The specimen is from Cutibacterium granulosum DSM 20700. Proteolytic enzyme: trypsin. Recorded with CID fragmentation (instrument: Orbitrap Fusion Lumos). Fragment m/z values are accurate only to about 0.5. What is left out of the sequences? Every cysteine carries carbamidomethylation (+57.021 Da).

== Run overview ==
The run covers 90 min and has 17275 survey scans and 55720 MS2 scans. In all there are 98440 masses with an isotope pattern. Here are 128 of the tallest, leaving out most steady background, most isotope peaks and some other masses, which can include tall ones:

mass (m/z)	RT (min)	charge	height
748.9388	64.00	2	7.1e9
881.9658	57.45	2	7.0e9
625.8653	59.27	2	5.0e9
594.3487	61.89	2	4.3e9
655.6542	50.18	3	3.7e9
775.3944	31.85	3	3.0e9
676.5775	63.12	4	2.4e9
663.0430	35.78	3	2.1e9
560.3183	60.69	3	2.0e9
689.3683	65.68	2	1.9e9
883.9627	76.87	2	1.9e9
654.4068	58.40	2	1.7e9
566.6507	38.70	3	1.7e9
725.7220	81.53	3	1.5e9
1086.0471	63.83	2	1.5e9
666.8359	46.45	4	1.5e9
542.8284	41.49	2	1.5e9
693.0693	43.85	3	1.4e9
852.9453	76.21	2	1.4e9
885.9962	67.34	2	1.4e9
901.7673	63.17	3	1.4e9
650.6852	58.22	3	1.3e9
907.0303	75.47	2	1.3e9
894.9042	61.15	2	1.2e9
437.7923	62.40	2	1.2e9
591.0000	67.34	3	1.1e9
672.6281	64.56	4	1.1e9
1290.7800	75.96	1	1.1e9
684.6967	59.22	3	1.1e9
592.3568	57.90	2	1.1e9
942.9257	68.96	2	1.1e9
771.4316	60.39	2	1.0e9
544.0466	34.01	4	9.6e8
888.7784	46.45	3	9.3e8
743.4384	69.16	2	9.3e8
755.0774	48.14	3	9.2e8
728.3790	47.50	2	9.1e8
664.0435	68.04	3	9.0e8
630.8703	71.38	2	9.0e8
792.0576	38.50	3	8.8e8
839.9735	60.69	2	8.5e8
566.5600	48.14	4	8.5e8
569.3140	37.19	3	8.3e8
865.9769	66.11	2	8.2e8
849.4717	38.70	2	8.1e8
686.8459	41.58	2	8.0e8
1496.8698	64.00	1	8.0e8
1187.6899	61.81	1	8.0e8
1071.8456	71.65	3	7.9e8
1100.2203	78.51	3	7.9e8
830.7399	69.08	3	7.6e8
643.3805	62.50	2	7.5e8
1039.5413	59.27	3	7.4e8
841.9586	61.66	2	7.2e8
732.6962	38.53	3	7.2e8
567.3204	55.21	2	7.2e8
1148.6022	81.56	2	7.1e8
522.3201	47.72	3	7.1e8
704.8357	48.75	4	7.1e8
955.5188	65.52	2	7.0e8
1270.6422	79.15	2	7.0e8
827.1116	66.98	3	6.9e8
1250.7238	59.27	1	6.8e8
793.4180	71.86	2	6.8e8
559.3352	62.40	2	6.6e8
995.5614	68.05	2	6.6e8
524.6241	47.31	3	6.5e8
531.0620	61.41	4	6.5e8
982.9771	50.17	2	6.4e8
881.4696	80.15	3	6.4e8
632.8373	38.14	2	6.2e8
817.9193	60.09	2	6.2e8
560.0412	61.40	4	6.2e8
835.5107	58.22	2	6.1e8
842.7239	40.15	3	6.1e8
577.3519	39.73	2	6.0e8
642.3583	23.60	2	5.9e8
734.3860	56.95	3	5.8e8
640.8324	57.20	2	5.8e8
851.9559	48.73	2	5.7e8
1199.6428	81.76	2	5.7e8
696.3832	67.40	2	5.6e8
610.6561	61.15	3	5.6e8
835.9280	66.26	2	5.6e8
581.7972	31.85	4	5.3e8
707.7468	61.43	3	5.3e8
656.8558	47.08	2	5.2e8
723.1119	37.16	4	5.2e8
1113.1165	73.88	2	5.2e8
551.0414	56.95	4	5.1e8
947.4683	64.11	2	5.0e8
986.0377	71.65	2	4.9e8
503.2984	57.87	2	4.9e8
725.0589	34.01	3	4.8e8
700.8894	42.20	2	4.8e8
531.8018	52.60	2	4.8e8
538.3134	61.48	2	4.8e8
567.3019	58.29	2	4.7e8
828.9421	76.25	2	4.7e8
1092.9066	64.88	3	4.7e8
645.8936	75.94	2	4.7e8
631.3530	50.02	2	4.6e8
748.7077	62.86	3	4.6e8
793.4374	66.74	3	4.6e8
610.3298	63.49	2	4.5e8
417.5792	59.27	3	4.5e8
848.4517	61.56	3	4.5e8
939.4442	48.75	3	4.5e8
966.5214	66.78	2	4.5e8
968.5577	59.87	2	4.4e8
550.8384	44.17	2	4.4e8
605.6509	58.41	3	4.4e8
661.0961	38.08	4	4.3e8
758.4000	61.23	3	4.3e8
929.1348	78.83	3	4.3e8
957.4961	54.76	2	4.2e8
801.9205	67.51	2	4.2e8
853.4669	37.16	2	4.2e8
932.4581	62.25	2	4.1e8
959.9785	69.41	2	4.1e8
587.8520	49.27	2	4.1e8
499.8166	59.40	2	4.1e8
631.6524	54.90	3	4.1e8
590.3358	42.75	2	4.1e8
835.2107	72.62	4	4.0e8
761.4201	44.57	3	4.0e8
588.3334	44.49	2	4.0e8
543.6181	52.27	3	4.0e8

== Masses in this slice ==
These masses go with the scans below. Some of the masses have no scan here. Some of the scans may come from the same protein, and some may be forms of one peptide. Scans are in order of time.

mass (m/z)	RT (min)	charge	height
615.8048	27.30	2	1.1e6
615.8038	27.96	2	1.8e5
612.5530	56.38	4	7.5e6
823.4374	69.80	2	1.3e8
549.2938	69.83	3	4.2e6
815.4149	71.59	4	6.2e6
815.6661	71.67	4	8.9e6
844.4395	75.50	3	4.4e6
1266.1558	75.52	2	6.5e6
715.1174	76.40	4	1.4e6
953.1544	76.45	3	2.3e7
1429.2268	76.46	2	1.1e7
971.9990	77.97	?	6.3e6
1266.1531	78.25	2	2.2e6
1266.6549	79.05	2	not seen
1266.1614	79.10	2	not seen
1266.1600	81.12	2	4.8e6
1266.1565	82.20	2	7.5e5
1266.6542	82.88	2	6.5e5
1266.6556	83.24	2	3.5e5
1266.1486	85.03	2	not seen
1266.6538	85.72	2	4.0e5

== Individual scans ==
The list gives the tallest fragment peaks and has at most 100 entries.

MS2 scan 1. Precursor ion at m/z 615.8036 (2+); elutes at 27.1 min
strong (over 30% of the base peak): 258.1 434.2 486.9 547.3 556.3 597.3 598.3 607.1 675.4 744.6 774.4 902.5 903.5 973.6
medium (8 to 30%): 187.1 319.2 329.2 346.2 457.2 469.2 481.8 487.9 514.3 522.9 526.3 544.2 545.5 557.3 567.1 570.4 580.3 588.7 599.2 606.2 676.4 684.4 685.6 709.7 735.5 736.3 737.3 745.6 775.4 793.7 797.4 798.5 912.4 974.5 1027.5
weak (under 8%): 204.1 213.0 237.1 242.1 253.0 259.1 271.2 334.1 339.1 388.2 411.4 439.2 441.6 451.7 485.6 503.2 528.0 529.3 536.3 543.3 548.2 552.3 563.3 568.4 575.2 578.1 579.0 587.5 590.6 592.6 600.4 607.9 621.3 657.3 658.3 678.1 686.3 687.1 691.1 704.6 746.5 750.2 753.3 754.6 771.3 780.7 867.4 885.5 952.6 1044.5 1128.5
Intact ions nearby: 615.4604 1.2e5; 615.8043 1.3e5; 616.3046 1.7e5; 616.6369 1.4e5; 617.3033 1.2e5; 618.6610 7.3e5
Peak assignments:
204.1: y2 +GK
319.2: y3 +D
434.2: y4 +D
547.3: y5 +L
675.4: y6 +Q
774.4: y7 +V
902.5: y8 +Q
973.6: y9 +A
522.9: y10²⁺ +A
187.1: b2 +DA
258.1: b3 +A
329.2: b4 +A
457.2: b5 +Q
556.3: b6 +V
684.4: b7 +Q
797.4: b8 +L
912.4: b9 +D
1027.5: b10 +D
529.3: y5-H2O
657.3: y6-H2O
658.3: y6-NH3
885.5: y8-NH3
439.2: b5-H2O
607.1: parent-H2O²⁺
548.2: y5 iso1
557.3: b6 iso1
676.4: y6 iso1
775.4: y7 iso1
798.5: b8 iso1
974.5: y9 iso1
Peptide: DAAAQVQLDDGK - 99%

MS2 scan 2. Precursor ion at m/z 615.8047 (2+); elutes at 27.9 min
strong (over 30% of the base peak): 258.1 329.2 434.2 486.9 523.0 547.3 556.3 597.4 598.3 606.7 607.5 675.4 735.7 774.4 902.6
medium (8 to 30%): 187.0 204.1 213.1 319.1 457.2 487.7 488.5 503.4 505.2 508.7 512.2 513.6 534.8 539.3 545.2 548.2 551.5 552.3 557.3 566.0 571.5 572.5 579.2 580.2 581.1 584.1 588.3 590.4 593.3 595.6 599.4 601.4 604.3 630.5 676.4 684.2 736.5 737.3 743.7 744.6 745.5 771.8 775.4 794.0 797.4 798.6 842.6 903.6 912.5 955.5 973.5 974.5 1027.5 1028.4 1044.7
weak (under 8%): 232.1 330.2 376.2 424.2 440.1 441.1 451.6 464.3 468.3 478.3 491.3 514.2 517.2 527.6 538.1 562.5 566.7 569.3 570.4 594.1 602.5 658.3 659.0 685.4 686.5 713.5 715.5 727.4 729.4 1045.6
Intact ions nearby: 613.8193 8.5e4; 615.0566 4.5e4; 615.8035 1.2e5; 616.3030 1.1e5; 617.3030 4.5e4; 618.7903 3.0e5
Same precursor as scan 1. Shared peaks include scan 1's y3, y4, y5, y6, y7, y8, y9 and y10²⁺.
Peak assignments:
204.1: y2 +GK
319.1: y3 +D
434.2: y4 +D
547.3: y5 +L
675.4: y6 +Q
774.4: y7 +V
902.6: y8 +Q
973.5: y9 +A
523.0: y10²⁺ +A
187.0: b2 +DA
258.1: b3 +A
329.2: b4 +A
457.2: b5 +Q
556.3: b6 +V
684.2: b7 +Q
797.4: b8 +L
912.5: b9 +D
1027.5: b10 +D
658.3: y6-NH3
955.5: y9-H2O
440.1: b5-NH3
539.3: b6-NH3
606.7: parent-H2O²⁺
548.2: y5 iso1
557.3: b6 iso1
676.4: y6 iso1
685.4: b7 iso1
775.4: y7 iso1
798.6: b8 iso1
903.6: y8 iso1
1028.4: b10 iso1
Peptide: DAAAQVQLDDGK - 99%

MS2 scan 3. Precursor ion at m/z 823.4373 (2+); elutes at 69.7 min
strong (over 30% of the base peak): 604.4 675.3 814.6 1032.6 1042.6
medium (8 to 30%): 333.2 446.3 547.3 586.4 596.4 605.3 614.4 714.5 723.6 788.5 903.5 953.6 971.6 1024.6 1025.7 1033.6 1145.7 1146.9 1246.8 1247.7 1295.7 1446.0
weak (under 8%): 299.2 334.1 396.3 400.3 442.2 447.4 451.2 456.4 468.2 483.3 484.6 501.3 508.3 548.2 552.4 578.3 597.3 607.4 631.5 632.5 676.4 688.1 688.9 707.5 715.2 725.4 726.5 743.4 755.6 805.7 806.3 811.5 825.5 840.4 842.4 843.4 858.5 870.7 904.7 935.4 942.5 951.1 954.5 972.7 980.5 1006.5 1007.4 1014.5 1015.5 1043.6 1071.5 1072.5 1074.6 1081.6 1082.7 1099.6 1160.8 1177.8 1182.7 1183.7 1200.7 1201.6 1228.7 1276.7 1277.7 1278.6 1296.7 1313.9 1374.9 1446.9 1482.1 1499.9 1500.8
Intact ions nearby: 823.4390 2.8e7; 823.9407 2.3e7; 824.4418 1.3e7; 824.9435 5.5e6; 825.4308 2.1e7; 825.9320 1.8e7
Peak assignments:
333.2: y3 +GEK
446.3: y4 +I
547.3: y5 +T
604.4: y6 +G
675.3: y7 +A
788.5: y8 +L
903.5: y9 +D
1032.6: y10 +E
1145.7: y11 +L
1246.8: y12 +T
1374.9: y13 +Q
1446.0: y14 +A
723.6: y14²⁺
400.3: b4
501.3: b5 +T
614.4: b6 +L
743.4: b7 +E
858.5: b8 +D
971.6: b9 +L
1042.6: b10 +A
1099.6: b11 +G
1200.7: b12 +T
1313.9: b13 +I
1499.9: b15 +GE
1228.7: y12-H2O
714.5: y14-H2O²⁺
483.3: b5-H2O
596.4: b6-H2O
725.4: b7-H2O
840.4: b8-H2O
953.6: b9-H2O
1024.6: b10-H2O
1081.6: b11-H2O
1182.7: b12-H2O
1295.7: b13-H2O
586.4: a6 or y6-H2O
814.6: parent-H2O²⁺
447.4: y4 iso1
548.2: y5 iso1
605.3: y6 iso1
676.4: y7 iso1
904.7: y9 iso1
972.7: b9 iso1
1025.7: b10-H2O iso1
1033.6: y10 iso1
1043.6: b10 iso1
1146.9: y11 iso1
1201.6: b12 iso1
1247.7: y12 iso1
1446.9: y14 iso1
1500.8: b15 iso1
Peptide: TVAQTLEDLAGTIGEK - 99%

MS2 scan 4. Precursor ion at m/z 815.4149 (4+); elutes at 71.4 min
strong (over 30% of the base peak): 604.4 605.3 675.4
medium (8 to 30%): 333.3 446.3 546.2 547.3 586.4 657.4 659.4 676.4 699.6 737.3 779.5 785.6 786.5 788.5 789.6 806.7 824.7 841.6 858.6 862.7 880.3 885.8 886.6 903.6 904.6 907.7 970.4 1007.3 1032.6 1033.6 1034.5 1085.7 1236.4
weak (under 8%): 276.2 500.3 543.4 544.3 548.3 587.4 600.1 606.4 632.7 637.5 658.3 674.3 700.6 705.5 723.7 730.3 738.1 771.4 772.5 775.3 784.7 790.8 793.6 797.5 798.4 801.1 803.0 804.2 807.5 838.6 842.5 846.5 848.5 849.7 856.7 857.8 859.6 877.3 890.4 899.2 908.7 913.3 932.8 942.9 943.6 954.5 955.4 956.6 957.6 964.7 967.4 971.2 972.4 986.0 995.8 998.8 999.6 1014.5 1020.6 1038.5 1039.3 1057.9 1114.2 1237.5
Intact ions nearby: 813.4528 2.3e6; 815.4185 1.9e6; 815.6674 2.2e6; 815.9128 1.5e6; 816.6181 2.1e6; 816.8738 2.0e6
Compared with scan 3, the neutral mass is about 1612.77 Da heavier. Recurring here: that scan's y3, y4, y5, y6, y7, y8, y9 and y10.
Peak assignments:
276.2: y2 +EK
333.3: y3 +G
446.3: y4 +I
547.3: y5 +T
604.4: y6 +G
675.4: y7 +A
788.5: y8 +L
903.6: y9 +D
1032.6: y10 +E
659.4: b7
730.3: b8 +A
957.6: b10 +QV
1085.7: b11 +Q
1007.3: b20²⁺
1114.2: b22²⁺ +TL
1236.4: b24²⁺ +ED
824.7: b24³⁺
500.3: b5-NH3
657.4: y7-H2O or b13²⁺
548.3: y5 iso1
605.3: y6 iso1
676.4: y7 iso1
904.6: y9 iso1
1033.6: y10 iso1
Peptide: ADSKDAAAQVQLDDGKTVAQTLEDLAGTIGEK - 99%

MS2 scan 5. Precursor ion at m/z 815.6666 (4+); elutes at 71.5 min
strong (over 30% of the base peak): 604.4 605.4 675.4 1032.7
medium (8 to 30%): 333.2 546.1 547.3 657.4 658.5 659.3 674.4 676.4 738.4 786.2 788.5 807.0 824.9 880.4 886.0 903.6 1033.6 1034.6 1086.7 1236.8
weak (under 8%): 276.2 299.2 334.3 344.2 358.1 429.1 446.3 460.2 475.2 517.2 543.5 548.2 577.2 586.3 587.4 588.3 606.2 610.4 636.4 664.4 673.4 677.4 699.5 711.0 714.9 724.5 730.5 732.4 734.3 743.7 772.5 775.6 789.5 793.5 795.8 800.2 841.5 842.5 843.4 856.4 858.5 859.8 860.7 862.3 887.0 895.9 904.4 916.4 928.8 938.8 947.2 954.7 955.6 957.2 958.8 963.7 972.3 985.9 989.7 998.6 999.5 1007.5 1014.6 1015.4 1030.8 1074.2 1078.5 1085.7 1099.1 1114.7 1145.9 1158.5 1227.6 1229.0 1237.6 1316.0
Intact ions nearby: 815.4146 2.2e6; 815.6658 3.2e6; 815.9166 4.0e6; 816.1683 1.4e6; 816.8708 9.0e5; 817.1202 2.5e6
Peak assignments:
276.2: y2 +EK
333.2: y3 +G
446.3: y4 +I
547.3: y5 +T
604.4: y6 +G
675.4: y7 +A
788.5: y8 +L
903.6: y9 +D
1032.7: y10 +E
517.2: b5
588.3: b6 +A
858.5: b9 +AAQ
786.2: b23³⁺
886.0: b26³⁺ +DLA
657.4: b13²⁺ or y7-H2O
605.4: y6 iso1
676.4: y7 iso1
1033.6: y10 iso1
Peptide: ADSKDAAAQVQLDDGKTVAQTLEDLAGTIGEK picked at isotope +1 - 75%; alternatively ADSKDAAAQVQLDDGKTVAQ[Deamidated]TLEDLAGTIGEK - 10%

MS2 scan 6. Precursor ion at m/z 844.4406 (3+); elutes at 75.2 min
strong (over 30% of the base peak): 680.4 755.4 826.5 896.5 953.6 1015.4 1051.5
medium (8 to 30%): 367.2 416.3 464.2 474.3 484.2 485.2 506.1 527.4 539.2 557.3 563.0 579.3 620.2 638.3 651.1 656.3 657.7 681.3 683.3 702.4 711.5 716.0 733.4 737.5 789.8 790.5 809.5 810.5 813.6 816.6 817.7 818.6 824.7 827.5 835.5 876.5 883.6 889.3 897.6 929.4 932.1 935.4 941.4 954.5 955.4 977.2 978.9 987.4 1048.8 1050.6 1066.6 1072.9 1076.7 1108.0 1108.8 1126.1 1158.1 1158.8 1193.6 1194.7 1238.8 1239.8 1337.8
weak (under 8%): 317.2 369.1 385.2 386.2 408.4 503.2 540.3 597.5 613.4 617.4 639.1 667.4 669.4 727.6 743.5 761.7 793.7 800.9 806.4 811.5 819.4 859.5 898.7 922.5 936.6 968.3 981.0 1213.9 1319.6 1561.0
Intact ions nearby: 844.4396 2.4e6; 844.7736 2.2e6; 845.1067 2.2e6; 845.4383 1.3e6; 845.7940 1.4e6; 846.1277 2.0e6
Peak assignments:
317.2: y3 +VAK
464.2: y4 +F
579.3: y5 +D
680.4: y6 +T
896.5: y8 +SE
953.6: y9 +G
1066.6: y10 +I
1194.7: y11 +Q
889.3: y18²⁺
557.3: b6
656.3: b7 +V
755.4: b8 +V
883.6: b10 +GA
1337.8: b15
669.4: b15²⁺
733.4: b16²⁺ +Q
977.2: b21²⁺
1108.0: b23²⁺ +DF
638.3: b7-H2O
737.5: b8-H2O
922.5: b11-H2O
1319.6: b15-H2O
809.5: y7 or b18-H2O²⁺
681.3: y6 iso1
954.5: y9 iso1
Peptide: EAAN[Deamidated]GLVVGAGNALVQIGSETDFVAK - 90%

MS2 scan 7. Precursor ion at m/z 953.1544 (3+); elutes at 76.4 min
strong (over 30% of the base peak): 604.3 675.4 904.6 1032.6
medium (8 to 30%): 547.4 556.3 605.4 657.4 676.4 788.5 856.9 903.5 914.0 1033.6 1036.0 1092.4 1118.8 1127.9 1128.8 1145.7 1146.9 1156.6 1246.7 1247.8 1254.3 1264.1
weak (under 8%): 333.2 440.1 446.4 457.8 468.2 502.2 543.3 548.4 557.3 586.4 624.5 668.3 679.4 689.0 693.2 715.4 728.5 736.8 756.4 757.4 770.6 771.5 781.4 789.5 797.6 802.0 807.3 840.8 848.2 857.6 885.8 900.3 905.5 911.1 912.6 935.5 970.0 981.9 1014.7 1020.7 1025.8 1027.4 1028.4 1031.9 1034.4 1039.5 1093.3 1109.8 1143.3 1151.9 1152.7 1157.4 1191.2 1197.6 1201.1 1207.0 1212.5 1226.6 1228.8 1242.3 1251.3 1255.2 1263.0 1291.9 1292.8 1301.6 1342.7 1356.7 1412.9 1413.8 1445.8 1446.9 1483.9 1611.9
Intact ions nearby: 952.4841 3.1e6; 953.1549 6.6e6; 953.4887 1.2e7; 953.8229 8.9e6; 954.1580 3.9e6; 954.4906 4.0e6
Relative to scan 4, this peptide measures about 401.19 Da lighter. Recurring here: scan 4's y3, y4, y5, y6, y7, y8, y9 and y10. Shifted by that mass: that scan's b10 to 556.3 (b6 here).
Peak assignments:
333.2: y3 +GEK
446.4: y4 +I
547.4: y5 +T
604.3: y6 +G
675.4: y7 +A
788.5: y8 +L
903.5: y9 +D
1032.6: y10 +E
1145.7: y11 +L
1246.7: y12 +T
1445.8: y14 +AQ
556.3: b6
912.6: b9 +QLD
1483.9: b15
1611.9: b16 +Q
856.9: b17²⁺ +T
1092.4: b21²⁺
1127.9: b22²⁺ +A
904.6: b18-H2O²⁺
1118.8: b22-H2O²⁺
1254.3: b25-H2O²⁺
657.4: y7-H2O or b13²⁺
548.4: y5 iso1
557.3: b6 iso1
605.4: y6 iso1
676.4: y7 iso1
789.5: y8 iso1
1033.6: y10 iso1
1247.8: y12 iso1
1446.9: y14 iso1
Peptide: DAAAQVQLDDGKTVAQTLEDLAGTIGEK - 99%

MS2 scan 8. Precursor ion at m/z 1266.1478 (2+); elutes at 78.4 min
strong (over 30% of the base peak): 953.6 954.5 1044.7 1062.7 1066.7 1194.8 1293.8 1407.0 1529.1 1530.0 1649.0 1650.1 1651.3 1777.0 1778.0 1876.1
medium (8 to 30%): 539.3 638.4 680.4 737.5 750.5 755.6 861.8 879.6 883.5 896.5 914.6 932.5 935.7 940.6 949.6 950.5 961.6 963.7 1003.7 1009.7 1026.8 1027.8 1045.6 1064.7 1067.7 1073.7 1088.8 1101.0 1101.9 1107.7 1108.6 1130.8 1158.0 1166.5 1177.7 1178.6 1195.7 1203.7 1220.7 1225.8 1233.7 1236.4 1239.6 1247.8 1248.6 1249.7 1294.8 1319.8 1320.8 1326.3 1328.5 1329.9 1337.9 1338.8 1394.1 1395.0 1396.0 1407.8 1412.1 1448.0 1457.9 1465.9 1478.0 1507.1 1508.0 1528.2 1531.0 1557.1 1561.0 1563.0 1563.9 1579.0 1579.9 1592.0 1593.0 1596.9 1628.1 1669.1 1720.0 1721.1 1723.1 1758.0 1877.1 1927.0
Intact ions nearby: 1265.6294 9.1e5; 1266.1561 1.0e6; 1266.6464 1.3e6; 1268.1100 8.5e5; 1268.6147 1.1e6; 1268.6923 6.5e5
The same neutral mass as scan 6, at another charge, but 3 min later. The peaks in common include that scan's b8, b10, b15, y6, y8, y9, y10 and y11.
Peak assignments:
680.4: y6
896.5: y8 +SE
953.6: y9 +G
1066.7: y10 +I
1194.8: y11 +Q
1293.8: y12 +V
1407.0: y13 +L
1478.0: y14 +A
1592.0: y15 +N
1649.0: y16 +G
1720.0: y17 +A
1777.0: y18 +G
1876.1: y19 +V
1044.7: y21²⁺ +LV
1130.8: y23²⁺ +N[Deamidated]G
755.6: b8
883.5: b10 +GA
940.6: b11 +G
1337.9: b15
1465.9: b16 +Q
1579.0: b17 +I
1723.1: b19 +GS
1177.7: y11-NH3
539.3: b6-H2O
638.4: b7-H2O
737.5: b8-H2O
1107.7: b13-H2O
1220.7: b14-H2O
1319.8: b15-H2O
1561.0: b17-H2O
954.5: y9 iso1
1067.7: y10 iso1
1178.6: y11-NH3 iso1
1195.7: y11 iso1
1294.8: y12 iso1
1338.8: b15 iso1
1579.9: b17 iso1
1721.1: y17 iso1
1778.0: y18 iso1
1877.1: y19 iso1
Peptide: EAAN[Deamidated]GLVVGAGNALVQIGSETDFVAK - 80%

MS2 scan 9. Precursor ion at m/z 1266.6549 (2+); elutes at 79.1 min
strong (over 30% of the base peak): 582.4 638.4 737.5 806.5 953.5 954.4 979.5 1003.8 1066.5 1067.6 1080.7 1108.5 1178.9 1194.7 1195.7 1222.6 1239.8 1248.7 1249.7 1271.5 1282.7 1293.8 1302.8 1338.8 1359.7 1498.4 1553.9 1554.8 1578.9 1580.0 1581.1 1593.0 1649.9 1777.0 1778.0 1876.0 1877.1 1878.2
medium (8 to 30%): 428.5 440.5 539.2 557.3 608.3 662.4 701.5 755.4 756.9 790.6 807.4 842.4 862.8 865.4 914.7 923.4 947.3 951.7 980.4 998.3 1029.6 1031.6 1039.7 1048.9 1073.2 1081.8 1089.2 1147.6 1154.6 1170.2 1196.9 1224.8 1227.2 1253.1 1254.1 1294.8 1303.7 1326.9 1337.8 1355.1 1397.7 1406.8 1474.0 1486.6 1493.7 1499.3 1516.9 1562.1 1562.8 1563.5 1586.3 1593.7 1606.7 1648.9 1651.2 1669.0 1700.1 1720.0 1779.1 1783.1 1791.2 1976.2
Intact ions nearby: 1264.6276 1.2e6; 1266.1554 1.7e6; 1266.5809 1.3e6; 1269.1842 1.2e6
Against scan 6, this peptide measures about 1.00 Da heavier. The peaks in common include that scan's b6, b8, y9, y10 and y11.
Peak assignments:
953.5: y9
1066.5: y10 +I
1194.7: y11 +Q
1293.8: y12 +V
1406.8: y13 +L
1593.0: y15 +N[Deamidated]A
1649.9: y16 +G
1778.0: y18 +GA
1877.1: y19 +V
1976.2: y20 +V
557.3: b6
755.4: b8 +VV
1239.8: b14
1338.8: b15 +V
1580.0: b17 +QI
638.4: b7-H2O
737.5: b8-H2O
865.4: b10-H2O
1562.8: b17-NH3
1067.6: y10 iso1
1195.7: y11 iso1
1294.8: y12 iso1
1581.1: b17 iso1
1779.1: y18 iso1
1878.2: y19 iso1
Peptide: EAAN[Deamidated]GLVVGAGN[Deamidated]ALVQIGSETDFVAK - 75%; alternatively EAAN[Deamidated]GLVVGAGNALVQIGSETDFVAK picked at isotope +1 - 5%
A deamidated peptide is hard to tell from a heavier isotope of the unmodified one.

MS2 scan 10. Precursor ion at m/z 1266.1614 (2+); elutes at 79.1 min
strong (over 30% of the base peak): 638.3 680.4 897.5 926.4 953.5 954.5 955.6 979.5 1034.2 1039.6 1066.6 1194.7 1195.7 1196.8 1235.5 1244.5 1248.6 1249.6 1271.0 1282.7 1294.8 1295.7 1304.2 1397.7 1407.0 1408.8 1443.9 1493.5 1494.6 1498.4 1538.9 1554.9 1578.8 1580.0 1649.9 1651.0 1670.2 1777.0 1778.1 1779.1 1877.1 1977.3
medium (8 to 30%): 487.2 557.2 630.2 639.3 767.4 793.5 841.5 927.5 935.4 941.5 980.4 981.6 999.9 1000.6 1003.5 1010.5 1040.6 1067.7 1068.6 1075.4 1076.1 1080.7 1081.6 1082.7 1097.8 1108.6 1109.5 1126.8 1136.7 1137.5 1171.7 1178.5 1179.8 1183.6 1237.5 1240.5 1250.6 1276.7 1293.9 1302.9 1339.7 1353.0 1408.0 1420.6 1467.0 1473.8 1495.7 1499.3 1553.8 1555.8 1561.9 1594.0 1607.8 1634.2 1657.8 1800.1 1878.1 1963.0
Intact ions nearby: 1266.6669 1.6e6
The same neutral mass as scan 6, at another charge, but 4 min later. A modification may sit on another residue here, which would move the fragments between the two sites. Recurring here: that scan's y6, y9 and y10.
Peak assignments:
680.4: y6
953.5: y9 +GSE
1066.6: y10 +I
1195.7: y11 +Q[Deamidated]
1294.8: y12 +V
1649.9: y16
1778.1: y18 +GA
1877.1: y19 +V
1578.8: b17
1178.5: y11-NH3
1276.7: y12-H2O
793.5: b9-H2O
1561.9: b17-NH3
1067.7: y10 iso1
1295.7: y12 iso1
1651.0: y16 iso1
1779.1: y18 iso1
1878.1: y19 iso1
Peptide: EAANGLVVGAGNALVQ[Deamidated]IGSETDFVAK - 80%; alternatively EAAN[Deamidated]GLVVGAGNALVQIGSETDFVAK - 5%
Positional isomers that this scan does not fully resolve.

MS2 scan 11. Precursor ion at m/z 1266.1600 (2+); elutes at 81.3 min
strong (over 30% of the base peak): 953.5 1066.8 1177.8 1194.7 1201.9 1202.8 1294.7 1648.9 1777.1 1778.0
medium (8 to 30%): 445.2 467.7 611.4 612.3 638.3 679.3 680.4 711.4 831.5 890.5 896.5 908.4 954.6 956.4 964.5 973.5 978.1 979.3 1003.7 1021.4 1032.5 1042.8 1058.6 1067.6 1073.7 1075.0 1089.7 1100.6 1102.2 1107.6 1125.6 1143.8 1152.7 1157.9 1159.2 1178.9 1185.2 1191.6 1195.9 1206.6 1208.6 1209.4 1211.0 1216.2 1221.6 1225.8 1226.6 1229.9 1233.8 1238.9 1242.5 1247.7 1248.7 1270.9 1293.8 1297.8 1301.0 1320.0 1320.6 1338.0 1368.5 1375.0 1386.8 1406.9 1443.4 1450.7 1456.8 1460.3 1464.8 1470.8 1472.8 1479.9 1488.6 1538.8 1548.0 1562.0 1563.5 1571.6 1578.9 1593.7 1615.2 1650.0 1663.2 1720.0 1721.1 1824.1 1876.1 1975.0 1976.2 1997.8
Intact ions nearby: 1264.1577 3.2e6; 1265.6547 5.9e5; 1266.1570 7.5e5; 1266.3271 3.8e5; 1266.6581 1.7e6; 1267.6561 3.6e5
Same neutral mass as scan 6, in a different charge state, but 6 min later. Shared peaks include scan 6's y6, y8, y9, y10 and y11.
Peak assignments:
680.4: y6
896.5: y8 +SE
953.5: y9 +G
1066.8: y10 +I
1194.7: y11 +Q
1293.8: y12 +V
1406.9: y13 +L
1648.9: y16 +GNA
1720.0: y17 +A
1777.1: y18 +G
1876.1: y19 +V
1975.0: y20 +V
1201.9: y25²⁺
1125.6: b13
1238.9: b14 +L
1578.9: b17 +VQI
638.3: b7-H2O
1107.6: b13-H2O
1221.6: b14-NH3
954.6: y9 iso1
1067.6: y10 iso1
1195.9: y11 iso1
1650.0: y16 iso1
1721.1: y17 iso1
1778.0: y18 iso1
1976.2: y20 iso1
Peptide: EAAN[Deamidated]GLVVGAGNALVQIGSETDFVAK - 85%

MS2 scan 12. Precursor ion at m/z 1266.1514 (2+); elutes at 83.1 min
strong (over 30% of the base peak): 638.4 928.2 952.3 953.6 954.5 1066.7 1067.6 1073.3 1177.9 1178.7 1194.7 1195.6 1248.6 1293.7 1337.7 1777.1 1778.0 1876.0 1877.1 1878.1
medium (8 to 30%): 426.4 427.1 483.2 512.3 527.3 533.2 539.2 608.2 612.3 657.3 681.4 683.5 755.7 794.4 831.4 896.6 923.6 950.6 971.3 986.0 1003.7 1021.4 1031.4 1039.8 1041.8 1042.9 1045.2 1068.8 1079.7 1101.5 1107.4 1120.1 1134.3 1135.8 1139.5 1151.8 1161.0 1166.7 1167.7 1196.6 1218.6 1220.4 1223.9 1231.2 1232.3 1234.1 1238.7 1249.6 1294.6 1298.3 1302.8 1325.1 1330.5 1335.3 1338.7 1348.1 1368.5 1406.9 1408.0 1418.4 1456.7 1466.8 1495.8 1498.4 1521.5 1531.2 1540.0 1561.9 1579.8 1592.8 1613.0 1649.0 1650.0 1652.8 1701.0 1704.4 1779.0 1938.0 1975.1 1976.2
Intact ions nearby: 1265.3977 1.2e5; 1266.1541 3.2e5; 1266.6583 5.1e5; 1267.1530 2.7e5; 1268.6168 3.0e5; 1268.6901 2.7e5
The same neutral mass as scan 6, in a different charge state, but 8 min later. Shared peaks include that scan's b15, y8, y9, y10 and y11.
Peak assignments:
896.6: y8
953.6: y9 +G
1066.7: y10 +I
1194.7: y11 +Q
1293.7: y12 +V
1406.9: y13 +L
1649.0: y16 +GNA
1777.1: y18 +GA
1876.0: y19 +V
1975.1: y20 +V
1073.3: y22²⁺ +GL
1238.7: b14
1337.7: b15 +V
426.4: b5-H2O
638.4: b7-H2O
923.6: b11-NH3
1561.9: b17-NH3
1067.6: y10 iso1
1195.6: y11 iso1
1294.6: y12 iso1
1338.7: b15 iso1
1408.0: y13 iso1
1650.0: y16 iso1
1877.1: y19 iso1
1976.2: y20 iso1
Peptide: EAAN[Deamidated]GLVVGAGNALVQIGSETDFVAK - 85%

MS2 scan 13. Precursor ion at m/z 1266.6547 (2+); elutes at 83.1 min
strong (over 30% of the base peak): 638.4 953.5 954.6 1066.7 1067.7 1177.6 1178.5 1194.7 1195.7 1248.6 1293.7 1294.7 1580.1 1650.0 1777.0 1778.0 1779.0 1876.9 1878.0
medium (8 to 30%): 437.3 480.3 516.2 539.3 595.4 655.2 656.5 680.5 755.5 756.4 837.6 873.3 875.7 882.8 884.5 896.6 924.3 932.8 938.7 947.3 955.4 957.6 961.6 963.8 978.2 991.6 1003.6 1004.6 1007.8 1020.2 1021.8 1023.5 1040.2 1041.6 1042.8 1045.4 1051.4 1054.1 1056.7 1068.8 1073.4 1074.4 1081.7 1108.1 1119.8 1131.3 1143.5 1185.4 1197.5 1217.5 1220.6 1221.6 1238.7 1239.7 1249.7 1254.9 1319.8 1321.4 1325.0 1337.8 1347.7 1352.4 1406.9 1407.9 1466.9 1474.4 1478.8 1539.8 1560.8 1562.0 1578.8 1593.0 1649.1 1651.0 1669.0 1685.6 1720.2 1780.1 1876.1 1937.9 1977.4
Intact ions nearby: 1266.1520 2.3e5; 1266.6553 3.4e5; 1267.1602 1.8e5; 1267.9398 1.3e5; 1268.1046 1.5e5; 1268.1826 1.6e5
Peak assignments:
680.5: y6
896.6: y8 +SE
953.5: y9 +G
1066.7: y10 +I
1194.7: y11 +Q
1293.7: y12 +V
1406.9: y13 +L
1593.0: y15 +N[Deamidated]A
1650.0: y16 +G
1778.0: y18 +GA
1876.9: y19 +V
1045.4: y21²⁺ +LV
655.2: b7
882.8: b10 +VGA
1238.7: b14
1337.8: b15 +V
1578.8: b17 +QI
1177.6: y11-NH3
539.3: b6-NH3
638.4: b7-NH3
1319.8: b15-H2O
1562.0: b17-NH3
954.6: y9 iso1
1178.5: y11-NH3 iso1
1195.7: y11 iso1
1239.7: b14 iso1
1294.7: y12 iso1
1407.9: y13 iso1
1651.0: y16 iso1
1779.0: y18 iso1
1878.0: y19 iso1
Peptide: EAANGLVVGAGN[Deamidated]ALVQIGSETDFVAK picked at isotope +1 - 75%; alternatively EAAN[Deamidated]GLVVGAGNALVQ[Deamidated]IGSETDFVAK - 15%

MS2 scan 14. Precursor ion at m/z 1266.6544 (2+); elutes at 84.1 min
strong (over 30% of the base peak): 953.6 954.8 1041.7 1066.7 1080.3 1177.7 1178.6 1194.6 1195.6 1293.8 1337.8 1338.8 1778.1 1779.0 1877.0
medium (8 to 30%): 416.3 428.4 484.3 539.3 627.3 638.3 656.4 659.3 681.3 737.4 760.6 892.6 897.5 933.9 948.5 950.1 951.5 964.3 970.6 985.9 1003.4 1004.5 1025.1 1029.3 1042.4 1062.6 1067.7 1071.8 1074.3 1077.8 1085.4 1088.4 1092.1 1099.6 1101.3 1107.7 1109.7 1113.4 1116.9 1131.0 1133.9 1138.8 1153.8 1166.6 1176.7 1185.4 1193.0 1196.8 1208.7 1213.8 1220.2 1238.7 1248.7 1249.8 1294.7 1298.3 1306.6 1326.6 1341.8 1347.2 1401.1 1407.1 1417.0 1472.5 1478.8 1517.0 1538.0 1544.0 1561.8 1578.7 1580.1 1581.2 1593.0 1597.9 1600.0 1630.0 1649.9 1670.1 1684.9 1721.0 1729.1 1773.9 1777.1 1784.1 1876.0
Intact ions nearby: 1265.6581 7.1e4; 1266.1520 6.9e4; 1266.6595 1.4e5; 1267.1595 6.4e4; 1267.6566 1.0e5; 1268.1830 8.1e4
Relative to scan 11, the neutral mass is about 0.99 Da heavier. Shared peaks include scan 11's b14, y9 and y10.
Peak assignments:
953.6: y9
1066.7: y10 +I
1478.8: y14
1593.0: y15 +N
1649.9: y16 +G
1721.0: y17 +A
1778.1: y18 +G
1877.0: y19 +V
656.4: b7
1238.7: b14
1337.8: b15 +V
1580.1: b17 +Q[Deamidated]I
1177.7: y11-H2O
539.3: b6-H2O
638.3: b7-H2O
737.4: b8-H2O
1107.7: b13-H2O
416.3: a5
1067.7: y10 iso1
1178.6: y11-H2O iso1
1581.2: b17 iso1
1779.0: y18 iso1
Peptide: EAAN[Deamidated]GLVVGAGNALVQ[Deamidated]IGSETDFVAK - 80%

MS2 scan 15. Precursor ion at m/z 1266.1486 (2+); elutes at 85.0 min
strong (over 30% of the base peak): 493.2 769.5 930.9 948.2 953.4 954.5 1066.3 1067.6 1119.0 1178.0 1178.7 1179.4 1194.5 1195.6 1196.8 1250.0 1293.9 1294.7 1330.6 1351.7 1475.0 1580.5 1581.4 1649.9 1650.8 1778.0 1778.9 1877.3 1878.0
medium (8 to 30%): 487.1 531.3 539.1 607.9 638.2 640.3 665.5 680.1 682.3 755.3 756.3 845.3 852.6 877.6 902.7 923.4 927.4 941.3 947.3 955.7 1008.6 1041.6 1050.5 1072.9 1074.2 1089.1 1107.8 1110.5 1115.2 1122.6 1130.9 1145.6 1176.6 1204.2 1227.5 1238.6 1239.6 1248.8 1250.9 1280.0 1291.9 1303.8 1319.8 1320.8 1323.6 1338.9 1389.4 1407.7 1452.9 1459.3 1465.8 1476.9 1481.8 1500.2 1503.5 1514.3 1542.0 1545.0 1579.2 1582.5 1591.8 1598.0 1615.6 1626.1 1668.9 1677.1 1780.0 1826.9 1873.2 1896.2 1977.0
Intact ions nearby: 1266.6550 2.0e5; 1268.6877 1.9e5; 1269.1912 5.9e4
Peak assignments:
680.1: y6
953.4: y9 +GSE
1066.3: y10 +I
1194.5: y11 +Q
1293.9: y12 +V
1649.9: y16
1778.0: y18 +GA
1877.3: y19 +V
1130.9: y23²⁺
1238.6: b14
1465.8: b16 +VQ
1176.6: y11-H2O
539.1: b6-NH3
638.2: b7-NH3
1319.8: b15-H2O
954.5: y9 iso1
1320.8: b15-H2O iso1
1650.8: y16 iso1
1778.9: y18 iso1
Peptide: EAANGLVVGAGN[Deamidated]ALVQIGSETDFVAK - 45%; alternatively EAAN[Deamidated]GLVVGAGNALVQIGSETDFVAK - 20%; alternatively EAANGLVVGAGNALVQ[Deamidated]IGSETDFVAK - 15%
Positional isomers that this scan does not fully resolve.

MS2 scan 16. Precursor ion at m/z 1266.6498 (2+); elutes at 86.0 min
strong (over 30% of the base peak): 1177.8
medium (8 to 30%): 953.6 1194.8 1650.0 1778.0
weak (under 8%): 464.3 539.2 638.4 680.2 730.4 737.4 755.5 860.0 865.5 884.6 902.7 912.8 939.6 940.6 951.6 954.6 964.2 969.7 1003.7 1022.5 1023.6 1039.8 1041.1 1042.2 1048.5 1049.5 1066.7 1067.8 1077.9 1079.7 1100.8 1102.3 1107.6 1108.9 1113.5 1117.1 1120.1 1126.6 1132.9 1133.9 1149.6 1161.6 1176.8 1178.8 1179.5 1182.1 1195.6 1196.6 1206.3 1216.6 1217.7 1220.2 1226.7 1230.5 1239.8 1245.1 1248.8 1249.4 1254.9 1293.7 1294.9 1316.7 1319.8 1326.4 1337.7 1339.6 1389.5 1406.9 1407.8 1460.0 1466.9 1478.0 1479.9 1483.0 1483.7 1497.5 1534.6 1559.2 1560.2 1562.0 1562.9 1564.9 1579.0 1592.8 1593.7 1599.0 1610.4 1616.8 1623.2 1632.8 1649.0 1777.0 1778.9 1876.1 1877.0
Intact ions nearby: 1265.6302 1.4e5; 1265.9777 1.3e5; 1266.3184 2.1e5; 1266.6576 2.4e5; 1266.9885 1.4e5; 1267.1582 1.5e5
Compared with scan 6, the neutral mass is about 0.99 Da heavier. The peaks in common include that scan's b8, b15, y4, y9 and y10.
Peak assignments:
464.3: y4
953.6: y9
1066.7: y10 +I
1407.8: y13 +LVQ[Deamidated]
1592.8: y15 +NA
1650.0: y16 +G
1778.0: y18 +GA
1877.0: y19 +V
755.5: b8
940.6: b11 +GAG
1337.7: b15
1466.9: b16 +Q[Deamidated]
1177.8: y11-H2O
638.4: b7-H2O
737.4: b8-H2O
865.5: b10-H2O
1107.6: b13-H2O
1319.8: b15-H2O
1562.0: b17-H2O
954.6: y9 iso1
1178.8: y11-H2O iso1
1593.7: y15 iso1
1778.9: y18 iso1
Peptide: EAAN[Deamidated]GLVVGAGNALVQ[Deamidated]IGSETDFVAK - 70%; alternatively EAAN[Deamidated]GLVVGAGN[Deamidated]ALVQIGSETDFVAK - 20%
Positional isomers that this scan does not fully resolve.

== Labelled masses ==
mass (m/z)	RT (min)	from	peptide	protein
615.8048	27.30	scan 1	DAAAQVQLDDGK	tsf
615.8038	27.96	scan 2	DAAAQVQLDDGK	tsf
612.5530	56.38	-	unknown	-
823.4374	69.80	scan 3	TVAQTLEDLAGTIGEK	tsf
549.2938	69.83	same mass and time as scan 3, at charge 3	TVAQTLEDLAGTIGEK	tsf
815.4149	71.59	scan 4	ADSKDAAAQVQLDDGKTVAQTLEDLAGTIGEK	tsf
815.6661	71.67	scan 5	ADSKDAAAQVQLDDGKTVAQTLEDLAGTIGEK picked at isotope +1 (modification uncertain)	tsf
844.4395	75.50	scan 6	EAAN[Deamidated]GLVVGAGNALVQIGSETDFVAK	tsf
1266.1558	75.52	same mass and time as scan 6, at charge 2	EAAN[Deamidated]GLVVGAGNALVQIGSETDFVAK	tsf
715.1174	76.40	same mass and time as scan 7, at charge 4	DAAAQVQLDDGKTVAQTLEDLAGTIGEK	tsf
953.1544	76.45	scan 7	DAAAQVQLDDGKTVAQTLEDLAGTIGEK	tsf
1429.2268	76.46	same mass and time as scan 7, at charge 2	DAAAQVQLDDGKTVAQTLEDLAGTIGEK	tsf
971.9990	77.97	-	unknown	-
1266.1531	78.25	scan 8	EAAN[Deamidated]GLVVGAGNALVQIGSETDFVAK (uncertain)	tsf, if the peptide is right
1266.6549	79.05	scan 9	EAAN[Deamidated]GLVVGAGN[Deamidated]ALVQIGSETDFVAK (uncertain)	tsf
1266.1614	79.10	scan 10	EAANGLVVGAGNALVQ[Deamidated]IGSETDFVAK (site uncertain)	tsf
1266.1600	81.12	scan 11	EAAN[Deamidated]GLVVGAGNALVQIGSETDFVAK	tsf
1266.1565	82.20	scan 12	EAAN[Deamidated]GLVVGAGNALVQIGSETDFVAK	tsf
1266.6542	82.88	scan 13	EAANGLVVGAGN[Deamidated]ALVQIGSETDFVAK picked at isotope +1 (modification uncertain)	tsf
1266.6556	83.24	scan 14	EAAN[Deamidated]GLVVGAGNALVQ[Deamidated]IGSETDFVAK (uncertain)	tsf, if the peptide is right
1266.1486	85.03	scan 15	EAANGLVVGAGN[Deamidated]ALVQIGSETDFVAK (only a guess)	tsf, if the peptide is right
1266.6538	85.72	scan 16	EAAN[Deamidated]GLVVGAGNALVQ[Deamidated]IGSETDFVAK (site uncertain)	tsf

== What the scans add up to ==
- Scans 1, 2, 3, 4, 5, 6, 7, 9, 10, 11, 12, 13 and 16: 5 peptides of Elongation factor Ts (tsf, U1F3E8). These scans cover residues 55-80 and 100-131 of its 270 residues. Scans 8, 14 and 15 may belong here too.